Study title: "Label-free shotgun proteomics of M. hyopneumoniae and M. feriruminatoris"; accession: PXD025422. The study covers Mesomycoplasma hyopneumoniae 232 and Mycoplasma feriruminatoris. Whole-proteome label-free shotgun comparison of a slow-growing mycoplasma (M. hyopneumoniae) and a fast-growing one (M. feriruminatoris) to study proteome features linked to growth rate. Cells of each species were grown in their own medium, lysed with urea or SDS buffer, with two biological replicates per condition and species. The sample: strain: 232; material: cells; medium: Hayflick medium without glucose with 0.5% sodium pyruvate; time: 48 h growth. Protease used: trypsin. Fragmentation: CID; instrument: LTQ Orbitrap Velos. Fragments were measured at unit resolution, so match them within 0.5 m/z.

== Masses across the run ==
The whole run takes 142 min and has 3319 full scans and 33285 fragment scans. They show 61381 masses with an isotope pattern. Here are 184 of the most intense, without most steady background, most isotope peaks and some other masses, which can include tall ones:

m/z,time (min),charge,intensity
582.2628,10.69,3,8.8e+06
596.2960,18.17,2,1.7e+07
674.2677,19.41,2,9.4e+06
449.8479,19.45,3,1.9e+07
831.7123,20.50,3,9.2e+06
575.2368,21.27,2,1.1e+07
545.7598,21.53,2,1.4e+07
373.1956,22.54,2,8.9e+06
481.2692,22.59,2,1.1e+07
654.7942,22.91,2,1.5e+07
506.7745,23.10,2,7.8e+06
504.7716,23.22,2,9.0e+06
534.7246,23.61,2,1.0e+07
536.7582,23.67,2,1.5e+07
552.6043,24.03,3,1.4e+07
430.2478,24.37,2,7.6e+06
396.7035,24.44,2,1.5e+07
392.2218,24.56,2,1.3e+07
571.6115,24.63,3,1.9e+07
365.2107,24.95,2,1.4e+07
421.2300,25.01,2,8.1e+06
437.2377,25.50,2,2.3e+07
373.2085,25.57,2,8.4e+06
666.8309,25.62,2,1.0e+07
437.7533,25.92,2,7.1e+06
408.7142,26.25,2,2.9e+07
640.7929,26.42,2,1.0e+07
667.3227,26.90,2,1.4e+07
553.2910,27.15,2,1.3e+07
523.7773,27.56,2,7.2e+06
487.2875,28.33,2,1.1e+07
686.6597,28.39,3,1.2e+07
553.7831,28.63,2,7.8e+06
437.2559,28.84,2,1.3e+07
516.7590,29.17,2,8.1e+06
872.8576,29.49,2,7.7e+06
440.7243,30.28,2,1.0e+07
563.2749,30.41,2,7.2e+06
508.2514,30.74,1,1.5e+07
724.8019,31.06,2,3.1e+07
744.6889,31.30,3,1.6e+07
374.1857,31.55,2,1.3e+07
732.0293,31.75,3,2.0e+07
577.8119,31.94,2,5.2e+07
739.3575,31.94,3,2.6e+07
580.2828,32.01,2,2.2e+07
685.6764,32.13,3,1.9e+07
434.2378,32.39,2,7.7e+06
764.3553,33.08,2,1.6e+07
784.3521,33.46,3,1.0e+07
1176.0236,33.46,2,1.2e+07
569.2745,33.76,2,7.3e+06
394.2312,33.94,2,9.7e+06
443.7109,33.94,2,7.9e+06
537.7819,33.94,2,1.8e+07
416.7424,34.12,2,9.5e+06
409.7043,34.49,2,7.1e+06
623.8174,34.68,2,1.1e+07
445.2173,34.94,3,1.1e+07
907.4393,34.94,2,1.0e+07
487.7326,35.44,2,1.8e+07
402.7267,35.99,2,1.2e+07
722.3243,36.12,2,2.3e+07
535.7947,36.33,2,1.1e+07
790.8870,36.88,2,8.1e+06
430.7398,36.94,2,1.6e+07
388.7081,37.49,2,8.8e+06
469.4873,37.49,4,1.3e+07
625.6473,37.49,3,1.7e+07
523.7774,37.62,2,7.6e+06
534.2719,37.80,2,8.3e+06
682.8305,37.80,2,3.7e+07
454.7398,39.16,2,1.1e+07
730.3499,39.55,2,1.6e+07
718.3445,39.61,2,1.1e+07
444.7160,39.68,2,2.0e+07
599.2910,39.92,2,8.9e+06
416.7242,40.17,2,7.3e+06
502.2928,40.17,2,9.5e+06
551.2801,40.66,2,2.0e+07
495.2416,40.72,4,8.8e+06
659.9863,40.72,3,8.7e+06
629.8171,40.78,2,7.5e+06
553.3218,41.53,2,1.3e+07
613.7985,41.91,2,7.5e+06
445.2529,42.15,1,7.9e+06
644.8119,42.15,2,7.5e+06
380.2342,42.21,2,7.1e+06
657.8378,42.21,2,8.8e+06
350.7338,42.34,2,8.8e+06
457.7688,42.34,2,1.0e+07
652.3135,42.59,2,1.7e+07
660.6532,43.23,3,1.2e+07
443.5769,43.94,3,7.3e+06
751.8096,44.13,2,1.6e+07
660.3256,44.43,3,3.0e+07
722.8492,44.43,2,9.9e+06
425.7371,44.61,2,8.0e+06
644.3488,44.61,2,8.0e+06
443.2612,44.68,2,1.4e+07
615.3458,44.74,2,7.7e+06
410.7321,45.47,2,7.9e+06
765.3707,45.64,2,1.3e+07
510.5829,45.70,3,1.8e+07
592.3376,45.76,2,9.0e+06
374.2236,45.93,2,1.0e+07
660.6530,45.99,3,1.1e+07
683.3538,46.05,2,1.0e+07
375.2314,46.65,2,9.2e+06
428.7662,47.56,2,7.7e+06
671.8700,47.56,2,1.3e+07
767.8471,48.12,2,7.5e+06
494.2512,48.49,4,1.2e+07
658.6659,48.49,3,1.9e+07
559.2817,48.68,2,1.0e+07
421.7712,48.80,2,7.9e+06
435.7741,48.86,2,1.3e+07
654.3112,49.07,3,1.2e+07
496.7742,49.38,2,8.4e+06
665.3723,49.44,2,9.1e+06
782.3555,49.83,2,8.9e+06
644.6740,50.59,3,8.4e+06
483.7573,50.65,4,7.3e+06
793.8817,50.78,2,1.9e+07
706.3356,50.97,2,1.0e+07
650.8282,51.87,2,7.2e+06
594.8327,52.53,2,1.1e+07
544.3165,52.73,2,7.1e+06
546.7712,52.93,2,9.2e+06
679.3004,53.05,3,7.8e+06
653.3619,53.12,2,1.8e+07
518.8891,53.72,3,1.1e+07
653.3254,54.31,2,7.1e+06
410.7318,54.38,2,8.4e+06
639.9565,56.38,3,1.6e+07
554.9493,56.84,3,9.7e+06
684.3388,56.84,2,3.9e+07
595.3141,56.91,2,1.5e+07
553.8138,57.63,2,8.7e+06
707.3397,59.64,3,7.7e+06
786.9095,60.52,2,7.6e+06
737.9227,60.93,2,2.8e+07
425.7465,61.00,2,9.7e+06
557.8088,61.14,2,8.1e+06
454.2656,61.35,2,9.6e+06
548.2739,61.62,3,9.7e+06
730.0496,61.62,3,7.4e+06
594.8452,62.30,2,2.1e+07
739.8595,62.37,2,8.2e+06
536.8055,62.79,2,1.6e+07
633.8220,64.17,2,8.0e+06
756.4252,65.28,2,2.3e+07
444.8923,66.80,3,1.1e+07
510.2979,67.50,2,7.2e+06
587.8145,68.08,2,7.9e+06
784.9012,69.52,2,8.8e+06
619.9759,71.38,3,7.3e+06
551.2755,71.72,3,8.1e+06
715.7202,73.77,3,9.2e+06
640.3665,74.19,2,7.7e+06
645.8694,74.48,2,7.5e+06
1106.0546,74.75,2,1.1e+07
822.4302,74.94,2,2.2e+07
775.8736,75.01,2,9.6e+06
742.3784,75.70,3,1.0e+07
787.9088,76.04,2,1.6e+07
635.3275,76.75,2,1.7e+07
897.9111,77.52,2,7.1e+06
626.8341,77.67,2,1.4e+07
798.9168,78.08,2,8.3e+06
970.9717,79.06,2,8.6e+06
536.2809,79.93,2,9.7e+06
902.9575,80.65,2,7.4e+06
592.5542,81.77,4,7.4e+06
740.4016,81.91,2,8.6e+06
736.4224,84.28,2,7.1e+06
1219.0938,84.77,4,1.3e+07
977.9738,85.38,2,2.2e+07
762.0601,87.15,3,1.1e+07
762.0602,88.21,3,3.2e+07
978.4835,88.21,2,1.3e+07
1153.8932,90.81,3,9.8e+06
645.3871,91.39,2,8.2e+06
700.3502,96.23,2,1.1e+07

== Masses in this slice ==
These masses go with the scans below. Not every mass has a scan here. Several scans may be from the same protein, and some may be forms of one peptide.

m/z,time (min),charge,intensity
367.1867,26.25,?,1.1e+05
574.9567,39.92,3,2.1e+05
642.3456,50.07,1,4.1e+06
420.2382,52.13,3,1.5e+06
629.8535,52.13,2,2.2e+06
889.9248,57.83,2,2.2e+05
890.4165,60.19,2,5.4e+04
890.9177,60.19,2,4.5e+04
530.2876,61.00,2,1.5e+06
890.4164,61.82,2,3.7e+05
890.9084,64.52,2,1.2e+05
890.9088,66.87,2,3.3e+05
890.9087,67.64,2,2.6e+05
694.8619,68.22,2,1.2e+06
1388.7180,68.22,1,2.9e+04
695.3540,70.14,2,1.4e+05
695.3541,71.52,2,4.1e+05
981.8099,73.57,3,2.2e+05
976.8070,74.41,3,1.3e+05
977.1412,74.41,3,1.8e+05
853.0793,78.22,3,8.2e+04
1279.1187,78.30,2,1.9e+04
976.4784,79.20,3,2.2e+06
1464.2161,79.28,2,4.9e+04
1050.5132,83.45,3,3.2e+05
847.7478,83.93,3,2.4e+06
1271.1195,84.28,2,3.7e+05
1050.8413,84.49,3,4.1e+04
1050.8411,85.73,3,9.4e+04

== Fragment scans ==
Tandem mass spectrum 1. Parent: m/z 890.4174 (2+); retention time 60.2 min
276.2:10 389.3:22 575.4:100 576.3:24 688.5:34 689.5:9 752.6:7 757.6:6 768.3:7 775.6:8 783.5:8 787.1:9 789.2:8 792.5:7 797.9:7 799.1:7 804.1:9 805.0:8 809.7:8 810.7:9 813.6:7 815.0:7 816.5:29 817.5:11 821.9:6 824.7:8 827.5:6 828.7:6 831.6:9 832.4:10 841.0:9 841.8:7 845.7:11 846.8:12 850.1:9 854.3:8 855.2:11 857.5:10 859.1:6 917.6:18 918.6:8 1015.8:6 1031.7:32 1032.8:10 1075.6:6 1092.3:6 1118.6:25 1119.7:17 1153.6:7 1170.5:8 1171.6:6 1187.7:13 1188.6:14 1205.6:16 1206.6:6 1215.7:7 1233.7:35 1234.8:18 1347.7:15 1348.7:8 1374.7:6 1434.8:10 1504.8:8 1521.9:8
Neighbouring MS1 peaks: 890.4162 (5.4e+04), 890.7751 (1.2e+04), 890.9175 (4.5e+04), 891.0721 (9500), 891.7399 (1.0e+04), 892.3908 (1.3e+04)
Assignment: NGSSSNN[Deamidated]SNTQIWITR [weak] or NGSSSNNSN[Deamidated]TQIWITR [very weak] or NGSSSN[Deamidated]NSNTQIWITR [very weak]
These differ only in where the modification sits.
Source protein: PB1 domain-containing protein (mhp683, Q5ZZM4, Mesomycoplasma hyopneumoniae)
Fragment matches (best match): 575.4 = y4, 1233.7 = y10, 688.5 = y5, 1031.7 = y8, 816.5 = y6, 1118.6 = y9, 576.3 = y4+i, 389.3 = y3, 1234.8 = y10+i, 917.6 = y7, 1119.7 = y9+i, 1205.6 = b12, 1347.7 = y11, 1188.6 = b12-NH3, 817.5 = y6+i, 276.2 = y2, 1032.8 = y8+i, 1434.8 = y12, 689.5 = y5+i, 1521.9 = y13, 1348.7 = y11+i, 918.6 = y7+i, 752.6 = y13-H2O²⁺, 1215.7 = y10-H2O, 1374.7 = b13-NH3, 1092.3 = b11, 1206.6 = b12+i, 1075.6 = b11-NH3

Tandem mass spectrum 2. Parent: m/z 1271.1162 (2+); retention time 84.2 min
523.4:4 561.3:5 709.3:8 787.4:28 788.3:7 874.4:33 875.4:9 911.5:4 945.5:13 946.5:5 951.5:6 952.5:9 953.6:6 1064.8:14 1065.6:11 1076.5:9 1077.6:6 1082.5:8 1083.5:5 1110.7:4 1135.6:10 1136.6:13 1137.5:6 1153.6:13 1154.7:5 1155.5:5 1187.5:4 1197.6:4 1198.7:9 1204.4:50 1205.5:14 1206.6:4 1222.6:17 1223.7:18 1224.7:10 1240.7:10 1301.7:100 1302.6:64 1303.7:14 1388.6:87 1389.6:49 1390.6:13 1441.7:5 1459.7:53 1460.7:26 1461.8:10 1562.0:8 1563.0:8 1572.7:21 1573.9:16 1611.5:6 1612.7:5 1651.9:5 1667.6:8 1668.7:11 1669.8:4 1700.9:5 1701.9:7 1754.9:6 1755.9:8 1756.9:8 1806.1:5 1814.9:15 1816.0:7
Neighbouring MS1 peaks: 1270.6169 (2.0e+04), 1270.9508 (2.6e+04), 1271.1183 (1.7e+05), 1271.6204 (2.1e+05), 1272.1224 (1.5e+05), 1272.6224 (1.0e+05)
Assignment: EGQLIWNQLASPQMASPETSPEK [very strong]
Source protein: PB1 domain-containing protein (mhp683, Q5ZZM4, Mesomycoplasma hyopneumoniae)
Fragment matches: 1301.7 = y12, 1388.6 = y13, 1302.6 = y12+i, 1459.7 = y14, 1204.4 = y11, 1389.6 = y13+i, 874.4 = y8, 787.4 = y7, 1460.7 = y14+i, 1572.7 = y15, 1223.7 = b11-NH3, 1222.6 = b11-H2O, 1573.9 = y15+i, 1814.9 = y17, 1205.5 = y11+i, 1153.6 = b10, 945.5 = y9, 1136.6 = b10-NH3, 1224.7 = b11-NH3+i, 1240.7 = b11, 1135.6 = b10-H2O, 1076.5 = y10, 952.5 = b8-NH3, 875.4 = y8+i, 1082.5 = b9, 709.3 = b6-H2O, 788.3 = y7+i, 1701.9 = y16+i, 1816.0 = y17+i, 1077.6 = y10+i, 953.6 = b8-NH3+i, 1137.5 = b10-NH3+i, 1754.9 = b16, 951.5 = b8-H2O, 1700.9 = y16, 946.5 = y9+i, 1083.5 = b9+i, 1154.7 = b10+i, 1441.7 = y14-H2O, 561.3 = y5, 523.4 = b5-H2O, 1197.6 = y22-H2O²⁺, 1187.5 = y11-NH3

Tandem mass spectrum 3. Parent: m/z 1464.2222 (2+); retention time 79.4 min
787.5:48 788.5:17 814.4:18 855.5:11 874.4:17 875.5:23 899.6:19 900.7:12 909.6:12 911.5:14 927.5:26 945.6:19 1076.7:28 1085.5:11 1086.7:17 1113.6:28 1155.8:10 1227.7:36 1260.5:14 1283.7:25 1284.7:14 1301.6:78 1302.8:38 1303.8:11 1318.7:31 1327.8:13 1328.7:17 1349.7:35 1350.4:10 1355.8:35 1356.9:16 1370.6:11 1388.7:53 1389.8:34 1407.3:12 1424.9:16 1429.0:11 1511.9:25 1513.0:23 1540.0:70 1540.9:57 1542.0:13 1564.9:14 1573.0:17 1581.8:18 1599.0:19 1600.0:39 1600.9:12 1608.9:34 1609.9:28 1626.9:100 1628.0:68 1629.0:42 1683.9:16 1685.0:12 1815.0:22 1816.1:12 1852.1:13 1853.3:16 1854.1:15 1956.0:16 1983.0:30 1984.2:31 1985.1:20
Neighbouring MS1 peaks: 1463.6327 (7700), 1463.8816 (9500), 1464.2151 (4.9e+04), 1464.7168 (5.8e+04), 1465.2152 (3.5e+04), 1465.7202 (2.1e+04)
Against scan 2, this peptide measures about 386.21 Da heavier. Shared peaks include scan 2's y7, y8, y9, y10, y12, y13 and y17. Shifted by that mass: scan 2's b10 to 1540.0 (b13 here), b11 to 1626.9 (b14 here).
Assignment: TEREGQLIWNQLASPQMASPETSPEK [strong]
Source protein: PB1 domain-containing protein (mhp683, Q5ZZM4, Mesomycoplasma hyopneumoniae)
Fragment matches: 1626.9 = b14, 1301.6 = y12, 1540.0 = b13, 1628.0 = b14+i, 1540.9 = b13+i, 1388.7 = y13, 787.5 = y7, 1302.8 = y12+i, 1227.7 = b10, 1349.7 = y24²⁺, 1355.8 = b11, 1608.9 = b14-H2O, 1389.8 = y13+i, 1984.2 = b17+i, 1983.0 = b17, 1076.7 = y10, 1113.6 = b9, 927.5 = b8, 1511.9 = a13, 1283.7 = y12-H2O, 1815.0 = y17, 945.6 = y9, 899.6 = a8, 814.4 = b7, 874.4 = y8, 788.5 = y7+i, 1356.9 = b11+i, 1852.1 = b16, 1327.8 = a11, 1816.1 = y17+i, 909.6 = b8-H2O

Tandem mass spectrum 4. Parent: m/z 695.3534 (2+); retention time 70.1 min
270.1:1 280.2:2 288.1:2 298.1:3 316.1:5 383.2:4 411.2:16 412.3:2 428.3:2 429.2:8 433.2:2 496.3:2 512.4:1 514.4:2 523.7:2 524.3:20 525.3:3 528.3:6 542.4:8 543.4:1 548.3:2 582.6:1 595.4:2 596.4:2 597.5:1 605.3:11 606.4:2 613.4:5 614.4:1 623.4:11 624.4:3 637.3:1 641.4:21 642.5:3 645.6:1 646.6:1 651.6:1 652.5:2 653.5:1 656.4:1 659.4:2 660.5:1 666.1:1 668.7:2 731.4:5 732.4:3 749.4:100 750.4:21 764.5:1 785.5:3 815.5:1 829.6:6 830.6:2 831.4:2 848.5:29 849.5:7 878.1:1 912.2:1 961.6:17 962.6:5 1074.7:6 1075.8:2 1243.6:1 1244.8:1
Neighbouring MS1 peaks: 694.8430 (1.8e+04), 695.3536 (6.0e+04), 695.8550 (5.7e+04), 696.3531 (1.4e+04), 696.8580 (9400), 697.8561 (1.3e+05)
Assignment: EWILVGSGN[Deamidated]NATK [strong] or EWILVGSGNN[Deamidated]ATK [very weak]
These differ only in where the modification sits.
Source protein: PB1 domain-containing protein (mhp683, Q5ZZM4, Mesomycoplasma hyopneumoniae)
Fragment matches (best match): 749.4 = y8, 848.5 = y9, 750.4 = y8+i, 641.4 = b5, 524.3 = b4-H2O, 961.6 = y10, 411.2 = b3-H2O, 623.4 = b5-H2O, 605.3 = y6, 429.2 = b3, 542.4 = b4, 849.5 = y9+i, 1074.7 = y11, 962.6 = y10+i, 731.4 = y8-H2O, 613.4 = a5, 316.1 = b2, 642.5 = b5+i, 785.5 = b7, 298.1 = b2-H2O, 548.3 = y5, 606.4 = y6+i, 1075.8 = y11+i, 543.4 = b4+i

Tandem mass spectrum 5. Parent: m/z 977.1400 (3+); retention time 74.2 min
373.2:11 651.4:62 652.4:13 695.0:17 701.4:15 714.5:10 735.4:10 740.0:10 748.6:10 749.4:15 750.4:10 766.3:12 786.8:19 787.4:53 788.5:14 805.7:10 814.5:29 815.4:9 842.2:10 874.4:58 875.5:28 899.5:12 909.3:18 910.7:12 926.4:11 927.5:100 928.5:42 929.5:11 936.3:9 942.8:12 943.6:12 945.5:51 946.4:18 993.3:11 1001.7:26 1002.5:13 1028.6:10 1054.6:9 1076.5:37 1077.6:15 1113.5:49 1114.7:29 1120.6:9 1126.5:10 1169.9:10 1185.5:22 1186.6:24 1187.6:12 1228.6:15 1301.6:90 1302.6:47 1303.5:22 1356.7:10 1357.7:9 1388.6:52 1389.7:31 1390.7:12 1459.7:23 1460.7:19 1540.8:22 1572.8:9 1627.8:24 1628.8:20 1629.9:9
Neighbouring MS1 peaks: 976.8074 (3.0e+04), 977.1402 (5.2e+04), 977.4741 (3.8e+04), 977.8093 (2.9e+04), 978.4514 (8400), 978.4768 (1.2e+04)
Assignment: TEREGQLIWN[Deamidated]QLASPQMASPETSPEK selected as M+1 [strong]
Source protein: PB1 domain-containing protein (mhp683, Q5ZZM4, Mesomycoplasma hyopneumoniae)
Fragment matches: 927.5 = b8, 1301.6 = y12, 651.4 = y12²⁺, 874.4 = y8, 787.4 = y7, 1388.6 = y13, 945.5 = y9, 1113.5 = b9, 1302.6 = y12+i, 928.5 = b8+i, 1076.5 = y10, 1389.7 = y13+i, 814.5 = b7 or b14²⁺, 875.5 = y8+i, 1001.7 = y18²⁺, 1627.8 = b14, 1186.6 = y11-H2O, 1459.7 = y14, 1540.8 = b13, 1628.8 = b14+i, 786.8 = y15²⁺, 1460.7 = y14+i, 946.4 = y9+i, 695.0 = y13²⁺, 701.4 = b6, 1077.6 = y10+i, 1228.6 = b10, 788.5 = y7+i, 899.5 = a8 or y17-H2O²⁺, 373.2 = y3, 1356.7 = b11, 735.4 = b12²⁺, 1572.8 = y15, 1357.7 = b11+i

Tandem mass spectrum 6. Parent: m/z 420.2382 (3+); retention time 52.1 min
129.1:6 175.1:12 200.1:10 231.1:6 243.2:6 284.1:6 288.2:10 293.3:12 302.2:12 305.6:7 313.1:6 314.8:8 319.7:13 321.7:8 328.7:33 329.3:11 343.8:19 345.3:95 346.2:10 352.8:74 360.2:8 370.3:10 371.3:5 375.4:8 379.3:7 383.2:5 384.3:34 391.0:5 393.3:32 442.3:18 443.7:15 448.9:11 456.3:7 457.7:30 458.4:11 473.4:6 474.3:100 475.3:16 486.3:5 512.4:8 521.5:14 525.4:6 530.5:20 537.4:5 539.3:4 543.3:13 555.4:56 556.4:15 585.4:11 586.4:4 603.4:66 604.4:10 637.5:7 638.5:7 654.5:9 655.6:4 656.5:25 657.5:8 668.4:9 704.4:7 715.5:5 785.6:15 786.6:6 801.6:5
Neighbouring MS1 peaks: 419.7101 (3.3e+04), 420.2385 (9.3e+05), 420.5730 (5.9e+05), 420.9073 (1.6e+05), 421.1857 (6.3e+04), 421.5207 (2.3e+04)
Assignment: AKLEITEEGLR [very strong]
Source protein: PB1 domain-containing protein (mhp683, Q5ZZM4, Mesomycoplasma hyopneumoniae)
Fragment matches: 474.3 = y4, 345.3 = y3, 352.8 = y6²⁺, 603.4 = y5, 555.4 = b5, 384.3 = b7-H2O²⁺, 328.7 = b6²⁺, 393.3 = b7²⁺, 457.7 = b8²⁺, 656.5 = b6, 530.5 = y9²⁺, 343.8 = y6-H2O²⁺, 442.3 = b4, 475.3 = y4+i, 556.4 = b5+i, 785.6 = b7, 521.5 = y9-H2O²⁺, 319.7 = b6-H2O²⁺, 302.2 = y5²⁺, 293.3 = y5-H2O²⁺, 175.1 = y1, 448.9 = b8-H2O²⁺, 585.4 = y10-H2O²⁺ or y5-H2O, 288.2 = y2, 200.1 = b2, 604.4 = y5+i, 657.5 = b6+i, 456.3 = y4-H2O, 704.4 = y6, 786.6 = b7+i, 537.4 = b5-H2O, 486.3 = b9²⁺

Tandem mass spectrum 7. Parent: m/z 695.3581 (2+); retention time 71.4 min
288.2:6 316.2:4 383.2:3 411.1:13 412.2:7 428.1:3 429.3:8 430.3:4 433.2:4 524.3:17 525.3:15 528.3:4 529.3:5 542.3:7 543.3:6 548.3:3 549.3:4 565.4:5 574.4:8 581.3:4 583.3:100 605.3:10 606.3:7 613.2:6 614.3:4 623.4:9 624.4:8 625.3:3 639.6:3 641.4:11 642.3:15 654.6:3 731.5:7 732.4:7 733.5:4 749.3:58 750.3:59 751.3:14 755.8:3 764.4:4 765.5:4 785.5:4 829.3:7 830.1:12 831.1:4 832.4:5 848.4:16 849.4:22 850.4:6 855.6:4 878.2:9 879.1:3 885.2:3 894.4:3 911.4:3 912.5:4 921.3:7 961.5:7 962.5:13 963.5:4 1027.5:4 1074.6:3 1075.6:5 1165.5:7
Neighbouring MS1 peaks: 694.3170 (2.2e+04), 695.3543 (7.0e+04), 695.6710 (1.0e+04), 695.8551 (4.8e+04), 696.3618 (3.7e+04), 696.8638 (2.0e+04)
The same precursor as scan 4. Shared peaks include scan 4's b5, b7, y5, y6, y8, y9, y10 and y11.
Assignment: EWILVGSGN[Deamidated]NATK [strong] or EWILVGSGNN[Deamidated]ATK [very weak]
These differ only in where the modification sits.
Source protein: PB1 domain-containing protein (mhp683, Q5ZZM4, Mesomycoplasma hyopneumoniae)
Fragment matches (best match): 749.3 = y8, 524.3 = b4-H2O, 848.4 = y9, 411.1 = b3-H2O, 641.4 = b5, 605.3 = y6, 623.4 = b5-H2O, 429.3 = b3, 542.3 = b4, 961.5 = y10, 288.2 = a2, 433.2 = y4, 316.2 = b2, 785.5 = b7, 548.3 = y5, 1074.6 = y11

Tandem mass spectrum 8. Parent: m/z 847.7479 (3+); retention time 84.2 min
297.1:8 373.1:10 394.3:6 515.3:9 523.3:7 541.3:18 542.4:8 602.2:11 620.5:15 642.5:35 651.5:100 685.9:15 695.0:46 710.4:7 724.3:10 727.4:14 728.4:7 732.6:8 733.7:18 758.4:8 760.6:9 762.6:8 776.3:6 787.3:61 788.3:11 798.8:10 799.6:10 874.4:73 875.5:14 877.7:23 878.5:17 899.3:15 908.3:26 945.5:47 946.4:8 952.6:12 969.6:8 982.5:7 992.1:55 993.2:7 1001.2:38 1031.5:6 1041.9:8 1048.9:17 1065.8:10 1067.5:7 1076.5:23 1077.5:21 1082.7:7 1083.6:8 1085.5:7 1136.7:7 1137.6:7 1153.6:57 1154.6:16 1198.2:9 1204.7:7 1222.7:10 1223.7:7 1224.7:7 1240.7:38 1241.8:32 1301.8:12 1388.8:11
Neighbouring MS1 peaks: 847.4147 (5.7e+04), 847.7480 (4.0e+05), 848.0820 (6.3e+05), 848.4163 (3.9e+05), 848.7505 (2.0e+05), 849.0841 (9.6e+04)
Same neutral mass as scan 2, in a different charge state and at about the same time. Recurring here: that scan's b10, b11, y7, y8, y9, y10, y11 and y13.
Assignment: EGQLIWNQLASPQMASPETSPEK [very strong]
Source protein: PB1 domain-containing protein (mhp683, Q5ZZM4, Mesomycoplasma hyopneumoniae)
Fragment matches: 651.5 = y12²⁺, 874.4 = y8, 787.3 = y7, 1153.6 = b10, 992.1 = y18-H2O²⁺, 945.5 = y9, 695.0 = y13²⁺, 1001.2 = y18²⁺, 1240.7 = b11, 642.5 = y12-H2O²⁺, 1241.8 = b11+i, 908.3 = y17²⁺, 1076.5 = y10, 733.7 = b13²⁺, 541.3 = b5, 1154.6 = b10+i, 685.9 = y13-H2O²⁺, 727.4 = b6, 875.5 = y8+i, 952.6 = b8-NH3, 788.3 = y7+i, 1388.8 = y13, 724.3 = b13-H2O²⁺, 798.8 = b14²⁺, 373.1 = y3, 1198.2 = b22²⁺, 542.4 = b5+i, 297.1 = b3-H2O, 969.6 = b8, 946.4 = y9+i, 1082.7 = b9, 1136.7 = b10-NH3, 1204.7 = y11, 523.3 = b5-H2O, 710.4 = b6-NH3, 728.4 = b6+i, 394.3 = y7²⁺

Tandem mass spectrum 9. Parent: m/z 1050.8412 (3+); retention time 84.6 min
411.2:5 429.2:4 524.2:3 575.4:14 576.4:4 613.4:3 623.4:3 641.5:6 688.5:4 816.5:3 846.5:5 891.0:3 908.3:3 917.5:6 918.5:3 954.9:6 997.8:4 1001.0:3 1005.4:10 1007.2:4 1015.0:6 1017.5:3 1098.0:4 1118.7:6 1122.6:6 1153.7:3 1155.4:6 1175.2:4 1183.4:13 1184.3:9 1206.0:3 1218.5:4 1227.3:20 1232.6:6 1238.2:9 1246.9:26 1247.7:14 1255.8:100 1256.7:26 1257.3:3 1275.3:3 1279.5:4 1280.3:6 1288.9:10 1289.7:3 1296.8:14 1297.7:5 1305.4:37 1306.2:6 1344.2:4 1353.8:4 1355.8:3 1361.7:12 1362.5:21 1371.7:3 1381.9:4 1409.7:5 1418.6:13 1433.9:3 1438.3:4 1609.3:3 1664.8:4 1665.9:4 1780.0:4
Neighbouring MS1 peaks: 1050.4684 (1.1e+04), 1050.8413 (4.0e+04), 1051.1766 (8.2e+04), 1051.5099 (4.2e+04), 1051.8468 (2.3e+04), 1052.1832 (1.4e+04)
Assignment: EWILVGSGNN[Deamidated]ATKN[Deamidated]GSSSNNSNTQIWITR [very weak] or EWILVGSGNNATKN[Deamidated]GSSSN[Deamidated]NSNTQIWITR [very weak] or EWILVGSGN[Deamidated]NATKN[Deamidated]GSSSNNSNTQIWITR [very weak] or EWILVGSGNNATKN[Deamidated]GSSSNN[Deamidated]SNTQIWITR [very weak]
These differ only in where the modification sits.
Source protein: PB1 domain-containing protein (mhp683, Q5ZZM4, Mesomycoplasma hyopneumoniae)
Fragment matches (best match): 1255.8 = y24²⁺, 1305.4 = y25²⁺, 1246.9 = y24-H2O²⁺ or y24-NH3²⁺, 1227.3 = y23²⁺, 575.4 = y4, 1418.6 = y27²⁺, 1183.4 = y22²⁺, 1361.7 = y26²⁺, 1288.9 = b25²⁺, 1005.4 = y18²⁺, 641.5 = b5, 917.5 = y7, 1118.7 = y9, 411.2 = b3-H2O, 1438.3 = b27²⁺, 688.5 = y5, 1780.0 = y16, 1381.9 = b26²⁺, 576.4 = y4+i, 1665.9 = y15+i, 1664.8 = y15, 1098.0 = y20²⁺, 429.2 = b3, 918.5 = y7+i, 1371.7 = b13, 613.4 = a5, 816.5 = y6, 623.4 = b5-H2O

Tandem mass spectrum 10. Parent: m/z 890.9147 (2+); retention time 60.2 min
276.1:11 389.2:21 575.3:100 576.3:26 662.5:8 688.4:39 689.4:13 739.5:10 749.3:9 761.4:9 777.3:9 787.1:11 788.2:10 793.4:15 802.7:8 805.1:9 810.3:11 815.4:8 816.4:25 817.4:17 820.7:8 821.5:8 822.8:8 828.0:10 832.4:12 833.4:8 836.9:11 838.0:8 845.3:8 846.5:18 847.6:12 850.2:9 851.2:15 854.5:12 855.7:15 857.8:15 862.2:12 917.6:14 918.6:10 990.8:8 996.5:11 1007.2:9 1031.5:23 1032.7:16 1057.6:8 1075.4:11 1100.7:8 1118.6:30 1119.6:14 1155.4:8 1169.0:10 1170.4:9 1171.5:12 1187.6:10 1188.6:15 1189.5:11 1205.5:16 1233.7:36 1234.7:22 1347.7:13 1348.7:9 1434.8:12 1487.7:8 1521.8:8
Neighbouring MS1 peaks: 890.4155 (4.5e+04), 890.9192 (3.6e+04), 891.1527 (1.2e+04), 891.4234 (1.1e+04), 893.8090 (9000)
Assignment: NGSSSNNSN[Deamidated]TQIWITR selected as M+1 [weak] or N[Deamidated]GSSSNNSN[Deamidated]TQIWITR [very weak] or N[Deamidated]GSSSNNSNTQ[Deamidated]IWITR [very weak] or N[Deamidated]GSSSNN[Deamidated]SNTQIWITR [very weak]
Source protein: PB1 domain-containing protein (mhp683, Q5ZZM4, Mesomycoplasma hyopneumoniae)
Fragment matches (best match): 575.3 = y4, 688.4 = y5, 1233.7 = y10, 576.3 = y4+i, 816.4 = y6, 1234.7 = y10+i, 389.2 = y3, 817.4 = y6+i, 1205.5 = b12, 1188.6 = b12-NH3, 1119.6 = y9, 917.6 = y7, 689.4 = y5+i, 1347.7 = y11, 1434.8 = y12, 276.1 = y2, 1189.5 = b12-NH3+i, 1075.4 = b11-NH3, 1187.6 = b12-H2O, 918.6 = y7+i, 1348.7 = y11+i, 761.4 = y13²⁺, 805.1 = y14²⁺, 845.3 = b9-H2O, 1521.8 = y13, 1487.7 = b14-NH3

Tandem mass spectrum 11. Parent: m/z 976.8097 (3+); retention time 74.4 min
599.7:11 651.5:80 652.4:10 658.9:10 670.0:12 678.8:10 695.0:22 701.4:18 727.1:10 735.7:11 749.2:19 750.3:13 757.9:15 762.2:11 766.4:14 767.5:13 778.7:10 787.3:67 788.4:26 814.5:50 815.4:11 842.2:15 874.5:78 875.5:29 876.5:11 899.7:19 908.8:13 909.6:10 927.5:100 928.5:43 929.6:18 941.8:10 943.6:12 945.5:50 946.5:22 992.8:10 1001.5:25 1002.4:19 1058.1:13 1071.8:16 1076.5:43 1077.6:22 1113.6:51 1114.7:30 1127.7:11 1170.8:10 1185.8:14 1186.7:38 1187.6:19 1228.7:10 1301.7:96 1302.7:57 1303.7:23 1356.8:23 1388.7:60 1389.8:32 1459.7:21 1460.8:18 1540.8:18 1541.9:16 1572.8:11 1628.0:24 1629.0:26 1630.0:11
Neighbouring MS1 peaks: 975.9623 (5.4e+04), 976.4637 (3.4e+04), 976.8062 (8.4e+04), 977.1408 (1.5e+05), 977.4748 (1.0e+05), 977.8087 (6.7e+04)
Against scan 3, the neutral mass is about 0.98 Da heavier. The peaks in common include scan 3's b8, b9, y8, y9, y10, y12 and y13.
Assignment: TEREGQLIWN[Deamidated]QLASPQMASPETSPEK [strong] or TEREGQLIWNQ[Deamidated]LASPQMASPETSPEK [very weak]
These differ only in where the modification sits.
Source protein: PB1 domain-containing protein (mhp683, Q5ZZM4, Mesomycoplasma hyopneumoniae)
Fragment matches (best match): 927.5 = b8, 1301.7 = y12, 651.5 = y12²⁺, 874.5 = y8, 787.3 = y7 or y15²⁺, 1388.7 = y13, 1302.7 = y12+i, 1113.6 = b9, 814.5 = b14²⁺, 945.5 = y9, 928.5 = b8+i, 1076.5 = y10, 1389.8 = y13+i, 875.5 = y8+i, 1629.0 = b14+i, 1001.5 = y18²⁺, 1628.0 = b14, 1356.8 = b11, 946.5 = y9+i, 695.0 = y13²⁺, 1077.6 = y10+i, 1459.7 = y14, 701.4 = b6, 1540.8 = b13, 1460.8 = y14+i, 1071.8 = b19²⁺, 1541.9 = b13+i, 1058.1 = y19²⁺, 735.7 = b12²⁺, 1572.8 = y15, 678.8 = b11²⁺, 1228.7 = b10, 909.6 = b8-H2O, 992.8 = b17²⁺ or y18-H2O²⁺

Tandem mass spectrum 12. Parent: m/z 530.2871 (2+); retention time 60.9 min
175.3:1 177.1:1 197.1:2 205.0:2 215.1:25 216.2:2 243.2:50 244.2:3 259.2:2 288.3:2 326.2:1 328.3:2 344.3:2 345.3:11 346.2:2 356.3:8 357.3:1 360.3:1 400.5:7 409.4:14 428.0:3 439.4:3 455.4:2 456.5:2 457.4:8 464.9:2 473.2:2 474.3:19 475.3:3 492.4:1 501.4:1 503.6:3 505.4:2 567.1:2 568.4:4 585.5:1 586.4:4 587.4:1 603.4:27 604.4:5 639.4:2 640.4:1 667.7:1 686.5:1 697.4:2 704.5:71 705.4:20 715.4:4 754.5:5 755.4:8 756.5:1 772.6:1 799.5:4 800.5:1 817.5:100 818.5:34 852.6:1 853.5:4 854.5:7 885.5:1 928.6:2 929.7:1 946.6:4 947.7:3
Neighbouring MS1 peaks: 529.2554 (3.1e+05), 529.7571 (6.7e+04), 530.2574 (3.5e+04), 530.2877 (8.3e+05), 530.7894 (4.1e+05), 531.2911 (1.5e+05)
Against scan 6, the neutral mass is about 199.13 Da lighter. Shared peaks include that scan's y3, y4, y5 and y6. Moved by the same mass: that scan's b4 to 243.2 (b2 here), b5 to 356.3 (b3 here), b6 to 457.4 (b4 here), b7 to 586.4 (b5 here).
Assignment: LEITEEGLR [very strong]
Source protein: PB1 domain-containing protein (mhp683, Q5ZZM4, Mesomycoplasma hyopneumoniae)
Fragment matches: 817.5 = y7, 704.5 = y6, 243.2 = b2, 818.5 = y7+i, 603.4 = y5, 215.1 = a2, 705.4 = y6+i, 474.3 = y4, 409.4 = y7²⁺, 345.3 = y3, 457.4 = b4, 755.4 = b7-NH3, 356.3 = b3, 604.4 = y5+i, 754.5 = b7-H2O, 799.5 = y7-H2O, 946.6 = y8, 568.4 = b5-H2O, 715.4 = b6, 586.4 = b5, 439.4 = b4-H2O, 475.3 = y4+i, 947.7 = y8+i, 697.4 = b6-H2O, 928.6 = y8-H2O, 587.4 = b5+i, 357.3 = b3+i, 929.7 = y8-H2O+i, 756.5 = b7-NH3+i

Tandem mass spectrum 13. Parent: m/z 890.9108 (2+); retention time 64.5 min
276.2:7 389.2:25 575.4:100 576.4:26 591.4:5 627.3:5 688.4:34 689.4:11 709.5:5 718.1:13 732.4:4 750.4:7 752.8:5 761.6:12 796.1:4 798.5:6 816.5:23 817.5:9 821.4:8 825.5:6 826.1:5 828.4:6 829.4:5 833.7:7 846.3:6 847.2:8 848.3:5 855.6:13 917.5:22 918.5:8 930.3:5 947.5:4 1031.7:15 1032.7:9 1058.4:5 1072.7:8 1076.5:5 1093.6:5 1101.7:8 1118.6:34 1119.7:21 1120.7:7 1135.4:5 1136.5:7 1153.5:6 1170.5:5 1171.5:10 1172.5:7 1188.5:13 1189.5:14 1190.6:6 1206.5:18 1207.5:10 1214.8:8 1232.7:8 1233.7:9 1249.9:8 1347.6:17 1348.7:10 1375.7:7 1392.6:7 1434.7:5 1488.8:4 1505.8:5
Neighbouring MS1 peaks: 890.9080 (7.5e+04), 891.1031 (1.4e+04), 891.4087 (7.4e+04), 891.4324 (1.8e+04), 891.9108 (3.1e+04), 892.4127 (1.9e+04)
Assignment: N[Deamidated]GSSSN[Deamidated]NSNTQIWITR [moderate] or N[Deamidated]GSSSNN[Deamidated]SNTQIWITR [very weak]
These differ only in where the modification sits.
Source protein: PB1 domain-containing protein (mhp683, Q5ZZM4, Mesomycoplasma hyopneumoniae)
Fragment matches (best match): 575.4 = y4, 688.4 = y5, 1118.6 = y9, 576.4 = y4+i, 389.2 = y3, 816.5 = y6, 917.5 = y7, 1119.7 = y9+i, 1206.5 = b12, 1347.6 = y11, 1031.7 = y8, 1189.5 = b12-NH3, 718.1 = y12²⁺, 1188.5 = b12-H2O, 761.6 = y13²⁺, 689.4 = y5+i, 1348.7 = y11+i, 1207.5 = b12+i, 817.5 = y6+i, 1032.7 = y8+i, 918.5 = y7+i, 847.2 = b9-NH3, 1232.7 = y10, 1392.6 = b13, 750.4 = b8, 276.2 = y2, 1190.6 = b12-NH3+i, 798.5 = y6-H2O, 846.3 = b9-H2O, 1505.8 = b14, 1076.5 = b11-NH3, 848.3 = b9-NH3+i, 1434.7 = y12, 1093.6 = b11, 732.4 = b8-H2O

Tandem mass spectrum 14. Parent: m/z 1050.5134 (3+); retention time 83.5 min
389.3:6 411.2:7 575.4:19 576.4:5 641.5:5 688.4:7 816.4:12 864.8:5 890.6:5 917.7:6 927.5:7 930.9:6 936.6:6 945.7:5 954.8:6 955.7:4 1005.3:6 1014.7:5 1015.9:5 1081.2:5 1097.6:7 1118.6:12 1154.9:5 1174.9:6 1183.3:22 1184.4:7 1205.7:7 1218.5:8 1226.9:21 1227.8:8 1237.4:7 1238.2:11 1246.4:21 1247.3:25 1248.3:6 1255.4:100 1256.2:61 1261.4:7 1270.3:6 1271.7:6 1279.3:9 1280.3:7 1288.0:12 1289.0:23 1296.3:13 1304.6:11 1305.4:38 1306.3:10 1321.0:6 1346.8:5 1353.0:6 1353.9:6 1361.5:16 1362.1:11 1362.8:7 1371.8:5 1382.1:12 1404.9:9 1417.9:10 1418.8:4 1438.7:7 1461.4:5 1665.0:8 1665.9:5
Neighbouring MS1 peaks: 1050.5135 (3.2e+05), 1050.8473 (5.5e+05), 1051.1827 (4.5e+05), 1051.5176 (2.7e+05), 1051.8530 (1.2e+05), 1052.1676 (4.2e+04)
Assignment: EWILVGSGNNATKN[Deamidated]GSSSNNSNTQIWITR [moderate] or EWILVGSGNNATKNGSSSNN[Deamidated]SNTQIWITR [very weak] or EWILVGSGNNATKNGSSSN[Deamidated]NSNTQIWITR [very weak]
These differ only in where the modification sits.
Source protein: PB1 domain-containing protein (mhp683, Q5ZZM4, Mesomycoplasma hyopneumoniae)
Fragment matches (best match): 1255.4 = y24²⁺, 1183.3 = y22²⁺, 1226.9 = y23²⁺, 1246.4 = y24-H2O²⁺, 575.4 = y4, 1361.5 = y26²⁺, 1118.6 = y9, 816.4 = y6, 1288.0 = b25²⁺, 1304.6 = y25²⁺, 1417.9 = y27²⁺, 1279.3 = b25-H2O²⁺, 1665.0 = y15, 688.4 = y5, 411.2 = b3-H2O, 1097.6 = y20²⁺, 917.7 = y7, 1005.3 = y18²⁺, 954.8 = y17²⁺, 389.3 = y3, 1154.9 = y21²⁺, 1014.7 = y8-NH3, 641.5 = b5, 890.6 = y16²⁺, 1346.8 = y11, 576.4 = y4+i, 1665.9 = y15+i

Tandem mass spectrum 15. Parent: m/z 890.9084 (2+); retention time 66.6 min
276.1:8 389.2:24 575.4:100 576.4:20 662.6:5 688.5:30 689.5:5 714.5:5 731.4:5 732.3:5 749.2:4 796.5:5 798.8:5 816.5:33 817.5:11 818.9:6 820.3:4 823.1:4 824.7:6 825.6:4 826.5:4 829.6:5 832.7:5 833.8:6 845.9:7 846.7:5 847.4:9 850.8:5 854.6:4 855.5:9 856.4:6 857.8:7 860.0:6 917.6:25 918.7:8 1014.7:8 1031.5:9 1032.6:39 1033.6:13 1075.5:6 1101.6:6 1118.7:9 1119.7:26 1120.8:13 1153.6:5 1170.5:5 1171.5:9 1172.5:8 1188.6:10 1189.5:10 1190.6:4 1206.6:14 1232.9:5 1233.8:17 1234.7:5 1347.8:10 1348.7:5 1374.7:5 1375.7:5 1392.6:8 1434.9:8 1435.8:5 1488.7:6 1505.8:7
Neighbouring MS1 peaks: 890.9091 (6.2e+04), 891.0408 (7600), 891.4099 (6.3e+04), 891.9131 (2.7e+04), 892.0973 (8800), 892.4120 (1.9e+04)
Assignment: N[Deamidated]GSSSNNSN[Deamidated]TQIWITR [moderate] or NGSSSN[Deamidated]NSN[Deamidated]TQIWITR [very weak]
These differ only in where the modification sits.
Source protein: PB1 domain-containing protein (mhp683, Q5ZZM4, Mesomycoplasma hyopneumoniae)
Fragment matches (best match): 575.4 = y4, 1032.6 = y8, 816.5 = y6, 688.5 = y5, 1119.7 = y9, 917.6 = y7, 389.2 = y3, 576.4 = y4+i, 1233.8 = y10, 1206.6 = b12, 1120.8 = y9+i, 1033.6 = y8+i, 817.5 = y6+i, 1189.5 = b12-NH3, 1347.8 = y11, 1188.6 = b12-H2O, 847.4 = b9-NH3, 1434.9 = y12, 918.7 = y7+i, 276.1 = y2, 1014.7 = y8-H2O, 1392.6 = b13, 1505.8 = b14, 1488.7 = b14-NH3, 1101.6 = y9-H2O, 1075.5 = b11-H2O, 732.3 = b8-NH3, 731.4 = b8-H2O, 1374.7 = b13-H2O, 689.5 = y5+i, 1435.8 = y12+i, 1348.7 = y11+i, 1234.7 = y10+i, 749.2 = b8, 1190.6 = b12-NH3+i

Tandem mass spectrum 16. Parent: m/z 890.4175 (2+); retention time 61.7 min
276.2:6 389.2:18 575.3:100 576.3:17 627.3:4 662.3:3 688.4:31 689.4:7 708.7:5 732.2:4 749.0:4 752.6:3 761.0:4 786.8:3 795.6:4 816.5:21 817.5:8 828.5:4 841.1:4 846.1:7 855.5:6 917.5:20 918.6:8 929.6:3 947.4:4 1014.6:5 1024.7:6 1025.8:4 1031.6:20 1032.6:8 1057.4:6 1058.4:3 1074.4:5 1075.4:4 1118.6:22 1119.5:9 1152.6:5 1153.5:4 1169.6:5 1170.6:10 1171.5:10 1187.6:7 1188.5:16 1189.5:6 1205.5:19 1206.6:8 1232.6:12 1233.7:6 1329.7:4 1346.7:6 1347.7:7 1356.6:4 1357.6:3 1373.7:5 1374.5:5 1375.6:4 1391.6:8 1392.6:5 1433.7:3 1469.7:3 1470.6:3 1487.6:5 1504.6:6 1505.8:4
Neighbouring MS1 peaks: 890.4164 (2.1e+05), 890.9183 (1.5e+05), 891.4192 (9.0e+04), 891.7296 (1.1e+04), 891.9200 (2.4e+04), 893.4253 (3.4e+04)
Assignment: N[Deamidated]GSSSNNSNTQIWITR [strong]
Source protein: PB1 domain-containing protein (mhp683, Q5ZZM4, Mesomycoplasma hyopneumoniae)
Fragment matches: 575.3 = y4, 688.4 = y5, 1118.6 = y9, 816.5 = y6, 917.5 = y7, 1031.6 = y8, 1205.5 = b12, 389.2 = y3, 576.3 = y4+i, 1188.5 = b12-NH3, 1232.6 = y10, 1119.5 = y9+i, 817.5 = y6+i, 1032.6 = y8+i, 1391.6 = b13, 1206.6 = b12+i, 918.6 = y7+i, 689.4 = y5+i, 1187.6 = b12-H2O, 1233.7 = y10+i, 1189.5 = b12-NH3+i, 1504.6 = b14, 1346.7 = y11, 276.2 = y2, 1374.5 = b13-NH3, 1487.6 = b14-NH3, 1373.7 = b13-H2O, 1392.6 = b13+i, 1074.4 = b11-H2O, 947.4 = b10-NH3, 1505.8 = b14+i, 732.2 = b8-NH3, 1375.6 = b13-NH3+i, 761.0 = y13²⁺, 1329.7 = y11-NH3, 662.3 = b7, 1433.7 = y12

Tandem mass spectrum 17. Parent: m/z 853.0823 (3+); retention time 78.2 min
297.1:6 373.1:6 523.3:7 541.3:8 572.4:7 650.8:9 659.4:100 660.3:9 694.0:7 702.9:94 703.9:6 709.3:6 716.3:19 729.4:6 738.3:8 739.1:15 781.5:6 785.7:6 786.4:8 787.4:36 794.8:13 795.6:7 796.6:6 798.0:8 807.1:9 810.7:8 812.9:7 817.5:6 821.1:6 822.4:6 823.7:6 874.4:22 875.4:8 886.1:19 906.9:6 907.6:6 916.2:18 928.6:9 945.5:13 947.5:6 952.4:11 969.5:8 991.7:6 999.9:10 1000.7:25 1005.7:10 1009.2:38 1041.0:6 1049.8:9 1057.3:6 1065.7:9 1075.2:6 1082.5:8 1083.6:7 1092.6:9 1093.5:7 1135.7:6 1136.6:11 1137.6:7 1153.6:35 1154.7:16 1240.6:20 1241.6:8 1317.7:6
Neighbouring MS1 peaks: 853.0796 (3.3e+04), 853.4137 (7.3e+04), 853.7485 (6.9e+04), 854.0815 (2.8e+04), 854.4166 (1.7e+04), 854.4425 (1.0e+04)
Relative to scan 8, the neutral mass is about 16.00 Da heavier. The peaks in common include that scan's b8, b9, b10, b11, y3, y7, y8 and y9. Shifted by that mass, divided by the ion's charge: scan 8's b14²⁺ to 807.1, y10 to 1092.6, y12²⁺ to 659.4, y13²⁺ to 702.9, y17²⁺ to 916.2.
Assignment: EGQLIWNQLASPQM[Oxidation]ASPETSPEK [very strong]
Source protein: PB1 domain-containing protein (mhp683, Q5ZZM4, Mesomycoplasma hyopneumoniae)
Fragment matches: 659.4 = y12²⁺, 702.9 = y13²⁺, 1009.2 = y18²⁺, 787.4 = y7, 1153.6 = b10, 874.4 = y8, 1240.6 = b11, 886.1 = b16²⁺, 916.2 = y17²⁺, 1154.7 = b10+i, 945.5 = y9, 794.8 = y15²⁺, 952.4 = b8-NH3, 1136.6 = b10-NH3, 650.8 = y12-NH3²⁺ or y12-H2O²⁺, 807.1 = b14²⁺, 1065.7 = y19²⁺, 1092.6 = y10, 1049.8 = b19²⁺, 969.5 = b8, 875.4 = y8+i, 541.3 = b5, 1082.5 = b9, 1241.6 = b11+i, 798.0 = b14-H2O²⁺, 738.3 = y14²⁺, 1137.6 = b10-NH3+i, 1093.5 = y10+i, 523.3 = b5-H2O, 1317.7 = y12, 297.1 = b3-H2O, 729.4 = y14-H2O²⁺, 373.1 = y3, 709.3 = b6-H2O

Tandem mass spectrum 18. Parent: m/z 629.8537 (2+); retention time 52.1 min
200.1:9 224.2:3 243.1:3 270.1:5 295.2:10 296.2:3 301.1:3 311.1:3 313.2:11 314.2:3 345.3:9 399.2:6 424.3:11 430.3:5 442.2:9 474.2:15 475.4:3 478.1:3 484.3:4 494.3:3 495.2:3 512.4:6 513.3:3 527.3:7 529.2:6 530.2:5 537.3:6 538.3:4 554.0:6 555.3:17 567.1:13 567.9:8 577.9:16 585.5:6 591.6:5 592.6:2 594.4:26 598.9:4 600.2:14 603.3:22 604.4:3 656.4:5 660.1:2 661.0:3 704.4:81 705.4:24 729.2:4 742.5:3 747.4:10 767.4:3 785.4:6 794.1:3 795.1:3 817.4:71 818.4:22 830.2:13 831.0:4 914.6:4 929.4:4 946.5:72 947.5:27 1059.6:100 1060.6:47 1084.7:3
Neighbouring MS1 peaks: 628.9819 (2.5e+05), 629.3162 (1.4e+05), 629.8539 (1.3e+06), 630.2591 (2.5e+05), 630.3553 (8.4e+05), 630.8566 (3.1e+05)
Same neutral mass as scan 6, at another charge and at about the same time. Shared peaks include that scan's b4, b5, b6, b7, y3, y4, y5 and y6.
Assignment: AKLEITEEGLR [very strong]
Source protein: PB1 domain-containing protein (mhp683, Q5ZZM4, Mesomycoplasma hyopneumoniae)
Fragment matches: 1059.6 = y9, 704.4 = y6, 946.5 = y8, 817.4 = y7, 1060.6 = y9+i, 947.5 = y8+i, 594.4 = y10²⁺, 705.4 = y6+i, 603.3 = y5, 818.4 = y7+i, 555.3 = b5, 474.2 = y4, 424.3 = b4-H2O, 313.2 = b3, 295.2 = b3-H2O, 345.3 = y3, 200.1 = b2, 442.2 = b4, 527.3 = a5, 785.4 = b7, 537.3 = b5-H2O, 656.4 = b6, 270.1 = y2-H2O, 929.4 = y8-NH3, 914.6 = b8, 475.4 = y4+i, 1084.7 = b10, 604.4 = y5+i, 767.4 = b7-H2O

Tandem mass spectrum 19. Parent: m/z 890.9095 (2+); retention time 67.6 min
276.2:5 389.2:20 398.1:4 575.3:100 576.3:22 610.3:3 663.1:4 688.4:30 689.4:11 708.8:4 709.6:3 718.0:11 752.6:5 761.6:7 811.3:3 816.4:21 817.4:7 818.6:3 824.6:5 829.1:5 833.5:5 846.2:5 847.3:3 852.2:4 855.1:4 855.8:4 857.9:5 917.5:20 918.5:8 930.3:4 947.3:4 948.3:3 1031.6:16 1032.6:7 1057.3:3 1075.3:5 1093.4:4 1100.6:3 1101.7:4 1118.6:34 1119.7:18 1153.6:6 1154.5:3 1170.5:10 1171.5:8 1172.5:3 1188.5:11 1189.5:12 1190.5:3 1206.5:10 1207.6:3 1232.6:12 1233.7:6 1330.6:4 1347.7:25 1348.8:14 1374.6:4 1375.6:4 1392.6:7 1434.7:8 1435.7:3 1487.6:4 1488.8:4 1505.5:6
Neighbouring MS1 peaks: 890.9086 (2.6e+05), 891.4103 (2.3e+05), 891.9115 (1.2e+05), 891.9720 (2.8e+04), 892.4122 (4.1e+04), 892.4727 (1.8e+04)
Against scan 16, the neutral mass is about 0.98 Da heavier. Shared peaks include scan 16's y2, y3, y4, y5, y6, y7, y8 and y9.
Assignment: N[Deamidated]GSSSNN[Deamidated]SNTQIWITR [moderate] or N[Deamidated]GSSSN[Deamidated]NSNTQIWITR [very weak]
These differ only in where the modification sits.
Source protein: PB1 domain-containing protein (mhp683, Q5ZZM4, Mesomycoplasma hyopneumoniae)
Fragment matches (best match): 575.3 = y4, 1118.6 = y9, 688.4 = y5, 1347.7 = y11, 576.3 = y4+i, 816.4 = y6, 917.5 = y7, 389.2 = y3, 1119.7 = y9+i, 1031.6 = y8, 1348.8 = y11+i, 1189.5 = b12-NH3, 718.0 = y12²⁺, 689.4 = y5+i, 1188.5 = b12-H2O, 1206.5 = b12, 1434.7 = y12, 918.5 = y7+i, 1032.6 = y8+i, 817.4 = y6+i, 1392.6 = b13, 1505.5 = b14, 276.2 = y2, 1075.3 = b11-H2O, 846.2 = b9-H2O, 833.5 = y15²⁺, 1375.6 = b13-NH3, 1330.6 = y11-NH3, 663.1 = b7, 1374.6 = b13-H2O, 1488.8 = b14-NH3, 947.3 = b10-H2O, 1093.4 = b11, 1487.6 = b14-H2O, 1190.5 = b12-NH3+i, 1435.7 = y12+i, 1207.6 = b12+i, 1100.6 = y9-H2O

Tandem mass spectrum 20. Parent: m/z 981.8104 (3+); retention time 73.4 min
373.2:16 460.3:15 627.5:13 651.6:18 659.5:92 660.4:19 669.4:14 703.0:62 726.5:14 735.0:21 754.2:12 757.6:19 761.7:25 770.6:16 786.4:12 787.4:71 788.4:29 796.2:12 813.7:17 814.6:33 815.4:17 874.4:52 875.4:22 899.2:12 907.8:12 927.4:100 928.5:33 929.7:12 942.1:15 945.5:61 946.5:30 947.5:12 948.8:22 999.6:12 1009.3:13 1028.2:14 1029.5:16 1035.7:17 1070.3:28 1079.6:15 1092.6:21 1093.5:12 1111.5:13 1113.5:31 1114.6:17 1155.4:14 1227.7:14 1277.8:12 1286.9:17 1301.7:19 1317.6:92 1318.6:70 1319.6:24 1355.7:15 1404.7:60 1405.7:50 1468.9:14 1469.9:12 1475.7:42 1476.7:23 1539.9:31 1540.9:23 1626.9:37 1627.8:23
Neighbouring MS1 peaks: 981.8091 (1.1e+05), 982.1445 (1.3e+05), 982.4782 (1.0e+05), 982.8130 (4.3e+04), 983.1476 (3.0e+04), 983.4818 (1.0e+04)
Compared with scan 3, this peptide measures about 15.98 Da heavier. The peaks in common include that scan's b9, b10, b11, b13, b14, y7, y8 and y9. Shifted by that mass: that scan's y10 to 1092.6, y12 to 1317.6, y13 to 1404.7.
Assignment: TEREGQLIWNQLASPQM[Oxidation]ASPETSPEK [very strong]
Source protein: PB1 domain-containing protein (mhp683, Q5ZZM4, Mesomycoplasma hyopneumoniae)
Fragment matches: 927.4 = b8, 1317.6 = y12, 659.5 = y12²⁺, 787.4 = y7, 1318.6 = y12+i, 703.0 = y13²⁺, 945.5 = y9, 1404.7 = y13, 874.4 = y8, 1405.7 = y13+i, 1475.7 = y14, 1626.9 = b14, 928.5 = b8+i, 1113.5 = b9, 1539.9 = b13, 946.5 = y9+i, 788.4 = y7+i, 1627.8 = b14+i, 1540.9 = b13+i, 1476.7 = y14+i, 875.4 = y8+i, 1092.6 = y10, 735.0 = b12²⁺, 1114.6 = b9+i, 1035.7 = b18²⁺, 373.2 = y3, 770.6 = b13²⁺, 1355.7 = b11, 460.3 = y4, 1227.7 = b10, 1468.9 = b12, 1009.3 = y18²⁺, 1093.5 = y10+i, 1469.9 = b12+i

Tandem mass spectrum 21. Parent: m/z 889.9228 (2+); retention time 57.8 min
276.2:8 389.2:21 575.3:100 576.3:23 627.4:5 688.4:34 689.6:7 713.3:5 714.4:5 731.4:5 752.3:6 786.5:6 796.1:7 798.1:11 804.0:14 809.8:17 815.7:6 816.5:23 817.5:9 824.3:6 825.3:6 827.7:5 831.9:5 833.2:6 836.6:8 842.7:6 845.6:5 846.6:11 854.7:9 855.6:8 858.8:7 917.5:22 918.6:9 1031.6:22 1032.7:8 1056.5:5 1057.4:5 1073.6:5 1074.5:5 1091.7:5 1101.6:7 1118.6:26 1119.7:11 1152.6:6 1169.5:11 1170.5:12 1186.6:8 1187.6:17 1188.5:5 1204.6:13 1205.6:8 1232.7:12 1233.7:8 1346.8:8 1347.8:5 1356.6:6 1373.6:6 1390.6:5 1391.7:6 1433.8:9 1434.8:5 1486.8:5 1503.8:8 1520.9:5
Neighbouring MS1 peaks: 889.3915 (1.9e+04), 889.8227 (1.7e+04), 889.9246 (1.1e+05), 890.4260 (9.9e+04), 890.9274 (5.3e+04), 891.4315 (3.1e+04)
Compared with scan 16, this peptide measures about 0.99 Da lighter. Recurring here: scan 16's y5, y6, y7, y8, y9, y10, y11 and y12.
Assignment: NGSSSNNSNTQIWITR [very strong]
Source protein: PB1 domain-containing protein (mhp683, Q5ZZM4, Mesomycoplasma hyopneumoniae)
Fragment matches: 575.3 = y4, 688.4 = y5, 1118.6 = y9, 576.3 = y4+i, 816.5 = y6, 1031.6 = y8, 917.5 = y7, 389.2 = y3, 1187.6 = b12-NH3, 1204.6 = b12, 1232.7 = y10, 1119.7 = y9+i, 1433.8 = y12, 817.5 = y6+i, 918.6 = y7+i, 1346.8 = y11, 1032.7 = y8+i, 1233.7 = y10+i, 1205.6 = b12+i, 1186.6 = b12-H2O, 276.2 = y2, 1101.6 = y9-NH3, 689.6 = y5+i, 1373.6 = b13-NH3, 1434.8 = y12+i, 1188.5 = b12-NH3+i, 1520.9 = y13, 1390.6 = b13, 1486.8 = b14-NH3, 731.4 = b8-NH3, 1073.6 = b11-H2O, 1347.8 = y11+i

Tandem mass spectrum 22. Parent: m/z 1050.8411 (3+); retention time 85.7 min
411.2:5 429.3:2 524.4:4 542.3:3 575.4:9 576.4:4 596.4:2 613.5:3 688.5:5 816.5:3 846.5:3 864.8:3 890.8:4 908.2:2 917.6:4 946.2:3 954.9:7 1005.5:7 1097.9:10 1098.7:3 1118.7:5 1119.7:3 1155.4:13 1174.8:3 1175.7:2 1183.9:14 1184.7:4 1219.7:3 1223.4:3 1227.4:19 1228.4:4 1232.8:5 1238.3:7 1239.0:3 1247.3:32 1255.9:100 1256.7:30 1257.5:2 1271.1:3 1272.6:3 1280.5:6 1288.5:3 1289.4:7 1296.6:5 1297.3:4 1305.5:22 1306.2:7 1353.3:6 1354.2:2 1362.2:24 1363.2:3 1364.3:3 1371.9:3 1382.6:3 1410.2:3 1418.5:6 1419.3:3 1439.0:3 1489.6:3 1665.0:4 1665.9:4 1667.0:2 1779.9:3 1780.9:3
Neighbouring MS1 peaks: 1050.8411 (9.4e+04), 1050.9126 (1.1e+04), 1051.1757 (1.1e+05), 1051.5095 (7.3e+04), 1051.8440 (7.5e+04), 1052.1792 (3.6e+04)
Relative to scan 16, the neutral mass is about 1370.68 Da heavier. Shared peaks include scan 16's y4, y5, y7, y9 and y10.
Assignment: EWILVGSGNNATKN[Deamidated]GSSSN[Deamidated]NSNTQIWITR [moderate] or EWILVGSGNNATKN[Deamidated]GSSSNN[Deamidated]SNTQIWITR [very weak] or EWILVGSGNNATKN[Deamidated]GSSSNNSN[Deamidated]TQIWITR [very weak]
These differ only in where the modification sits.
Source protein: PB1 domain-containing protein (mhp683, Q5ZZM4, Mesomycoplasma hyopneumoniae)
Fragment matches (best match): 1255.9 = y24²⁺, 1305.5 = y25²⁺, 1227.4 = y23²⁺, 1183.9 = y22²⁺, 1155.4 = y21²⁺, 1097.9 = y20²⁺, 575.4 = y4, 1005.5 = y18²⁺, 1418.5 = y27²⁺, 688.5 = y5, 411.2 = b3-H2O, 1118.7 = y9, 1232.8 = y10, 524.4 = b4-H2O, 917.6 = y7, 576.4 = y4+i, 542.3 = b4, 1119.7 = y9+i, 613.5 = a5, 429.3 = b3

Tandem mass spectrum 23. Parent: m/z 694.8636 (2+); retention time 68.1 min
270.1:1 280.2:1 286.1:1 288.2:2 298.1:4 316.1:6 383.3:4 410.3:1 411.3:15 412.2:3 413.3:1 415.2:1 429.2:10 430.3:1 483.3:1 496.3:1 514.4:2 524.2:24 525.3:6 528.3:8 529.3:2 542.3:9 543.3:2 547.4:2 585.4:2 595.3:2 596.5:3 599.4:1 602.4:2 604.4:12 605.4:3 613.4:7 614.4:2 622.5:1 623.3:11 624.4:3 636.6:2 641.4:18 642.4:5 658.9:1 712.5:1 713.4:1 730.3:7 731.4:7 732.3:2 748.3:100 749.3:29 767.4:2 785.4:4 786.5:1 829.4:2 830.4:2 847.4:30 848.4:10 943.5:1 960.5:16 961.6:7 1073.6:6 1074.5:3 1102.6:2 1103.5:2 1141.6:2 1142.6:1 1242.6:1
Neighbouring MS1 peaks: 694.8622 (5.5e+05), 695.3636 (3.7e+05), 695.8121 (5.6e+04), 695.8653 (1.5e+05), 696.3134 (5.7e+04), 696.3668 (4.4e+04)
Relative to scan 4, the neutral mass is about 0.98 Da lighter. Shared peaks include that scan's b2, b3, b4, b5 and b7.
Assignment: EWILVGSGNNATK [very strong]
Source protein: PB1 domain-containing protein (mhp683, Q5ZZM4, Mesomycoplasma hyopneumoniae)
Fragment matches: 748.3 = y8, 847.4 = y9, 749.3 = y8+i, 524.2 = b4-H2O, 641.4 = b5, 960.5 = y10, 411.3 = b3-H2O, 604.4 = y6, 623.3 = b5-H2O, 848.4 = y9+i, 429.2 = b3, 542.3 = b4, 528.3 = y11-H2O²⁺, 961.6 = y10+i, 613.4 = a5, 730.3 = y8-H2O, 1073.6 = y11, 316.1 = b2, 642.4 = b5+i, 785.4 = b7, 298.1 = b2-H2O, 624.4 = b5-H2O+i, 605.4 = y6+i, 1074.5 = y11+i, 547.4 = y5, 830.4 = y9-NH3, 1141.6 = b11, 543.3 = b4+i, 430.3 = b3+i, 1142.6 = b11+i, 786.5 = b7+i

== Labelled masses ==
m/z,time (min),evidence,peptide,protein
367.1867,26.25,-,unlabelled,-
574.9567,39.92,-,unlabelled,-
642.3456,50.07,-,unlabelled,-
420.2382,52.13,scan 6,AKLEITEEGLR,mhp683
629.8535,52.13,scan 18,AKLEITEEGLR,mhp683
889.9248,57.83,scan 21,NGSSSNNSNTQIWITR,mhp683
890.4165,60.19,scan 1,NGSSSNN[Deamidated]SNTQIWITR (site uncertain),mhp683
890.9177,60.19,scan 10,NGSSSNNSN[Deamidated]TQIWITR selected as M+1 (modification uncertain),mhp683
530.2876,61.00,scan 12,LEITEEGLR,mhp683
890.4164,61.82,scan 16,N[Deamidated]GSSSNNSNTQIWITR,mhp683
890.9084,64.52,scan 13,N[Deamidated]GSSSN[Deamidated]NSNTQIWITR (site uncertain),mhp683
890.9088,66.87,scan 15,N[Deamidated]GSSSNNSN[Deamidated]TQIWITR (site uncertain),mhp683
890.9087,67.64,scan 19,N[Deamidated]GSSSNN[Deamidated]SNTQIWITR (site uncertain),mhp683
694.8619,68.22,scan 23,EWILVGSGNNATK,mhp683
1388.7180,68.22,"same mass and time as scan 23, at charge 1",EWILVGSGNNATK,mhp683
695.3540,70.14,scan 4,EWILVGSGN[Deamidated]NATK (site uncertain),mhp683
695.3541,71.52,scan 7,EWILVGSGN[Deamidated]NATK (site uncertain),mhp683
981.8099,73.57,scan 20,TEREGQLIWNQLASPQM[Oxidation]ASPETSPEK,mhp683
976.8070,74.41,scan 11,TEREGQLIWN[Deamidated]QLASPQMASPETSPEK (site uncertain),mhp683
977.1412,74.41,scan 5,TEREGQLIWN[Deamidated]QLASPQMASPETSPEK selected as M+1,mhp683
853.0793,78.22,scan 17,EGQLIWNQLASPQM[Oxidation]ASPETSPEK,mhp683
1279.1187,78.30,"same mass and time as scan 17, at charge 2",EGQLIWNQLASPQM[Oxidation]ASPETSPEK,mhp683
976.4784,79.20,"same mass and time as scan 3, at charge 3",TEREGQLIWNQLASPQMASPETSPEK,mhp683
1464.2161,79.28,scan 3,TEREGQLIWNQLASPQMASPETSPEK,mhp683
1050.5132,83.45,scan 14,EWILVGSGNNATKN[Deamidated]GSSSNNSNTQIWITR (site uncertain),mhp683
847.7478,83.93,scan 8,EGQLIWNQLASPQMASPETSPEK,mhp683
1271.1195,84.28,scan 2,EGQLIWNQLASPQMASPETSPEK,mhp683
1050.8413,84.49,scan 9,EWILVGSGNN[Deamidated]ATKN[Deamidated]GSSSNNSNTQIWITR (site uncertain),mhp683
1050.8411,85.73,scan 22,EWILVGSGNNATKN[Deamidated]GSSSN[Deamidated]NSNTQIWITR (site uncertain),mhp683

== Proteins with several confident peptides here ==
- Scans 1, 2, 3, 4, 5, 6, 7, 8, 9, 10, 11, 12, 13, 14, 15, 16, 17, 18, 19, 20, 21, 22 and 23: 7 peptides of PB1 domain-containing protein (mhp683, Q5ZZM4, Mesomycoplasma hyopneumoniae). These scans cover residues 877-913 and 959-987 of its 1194 residues.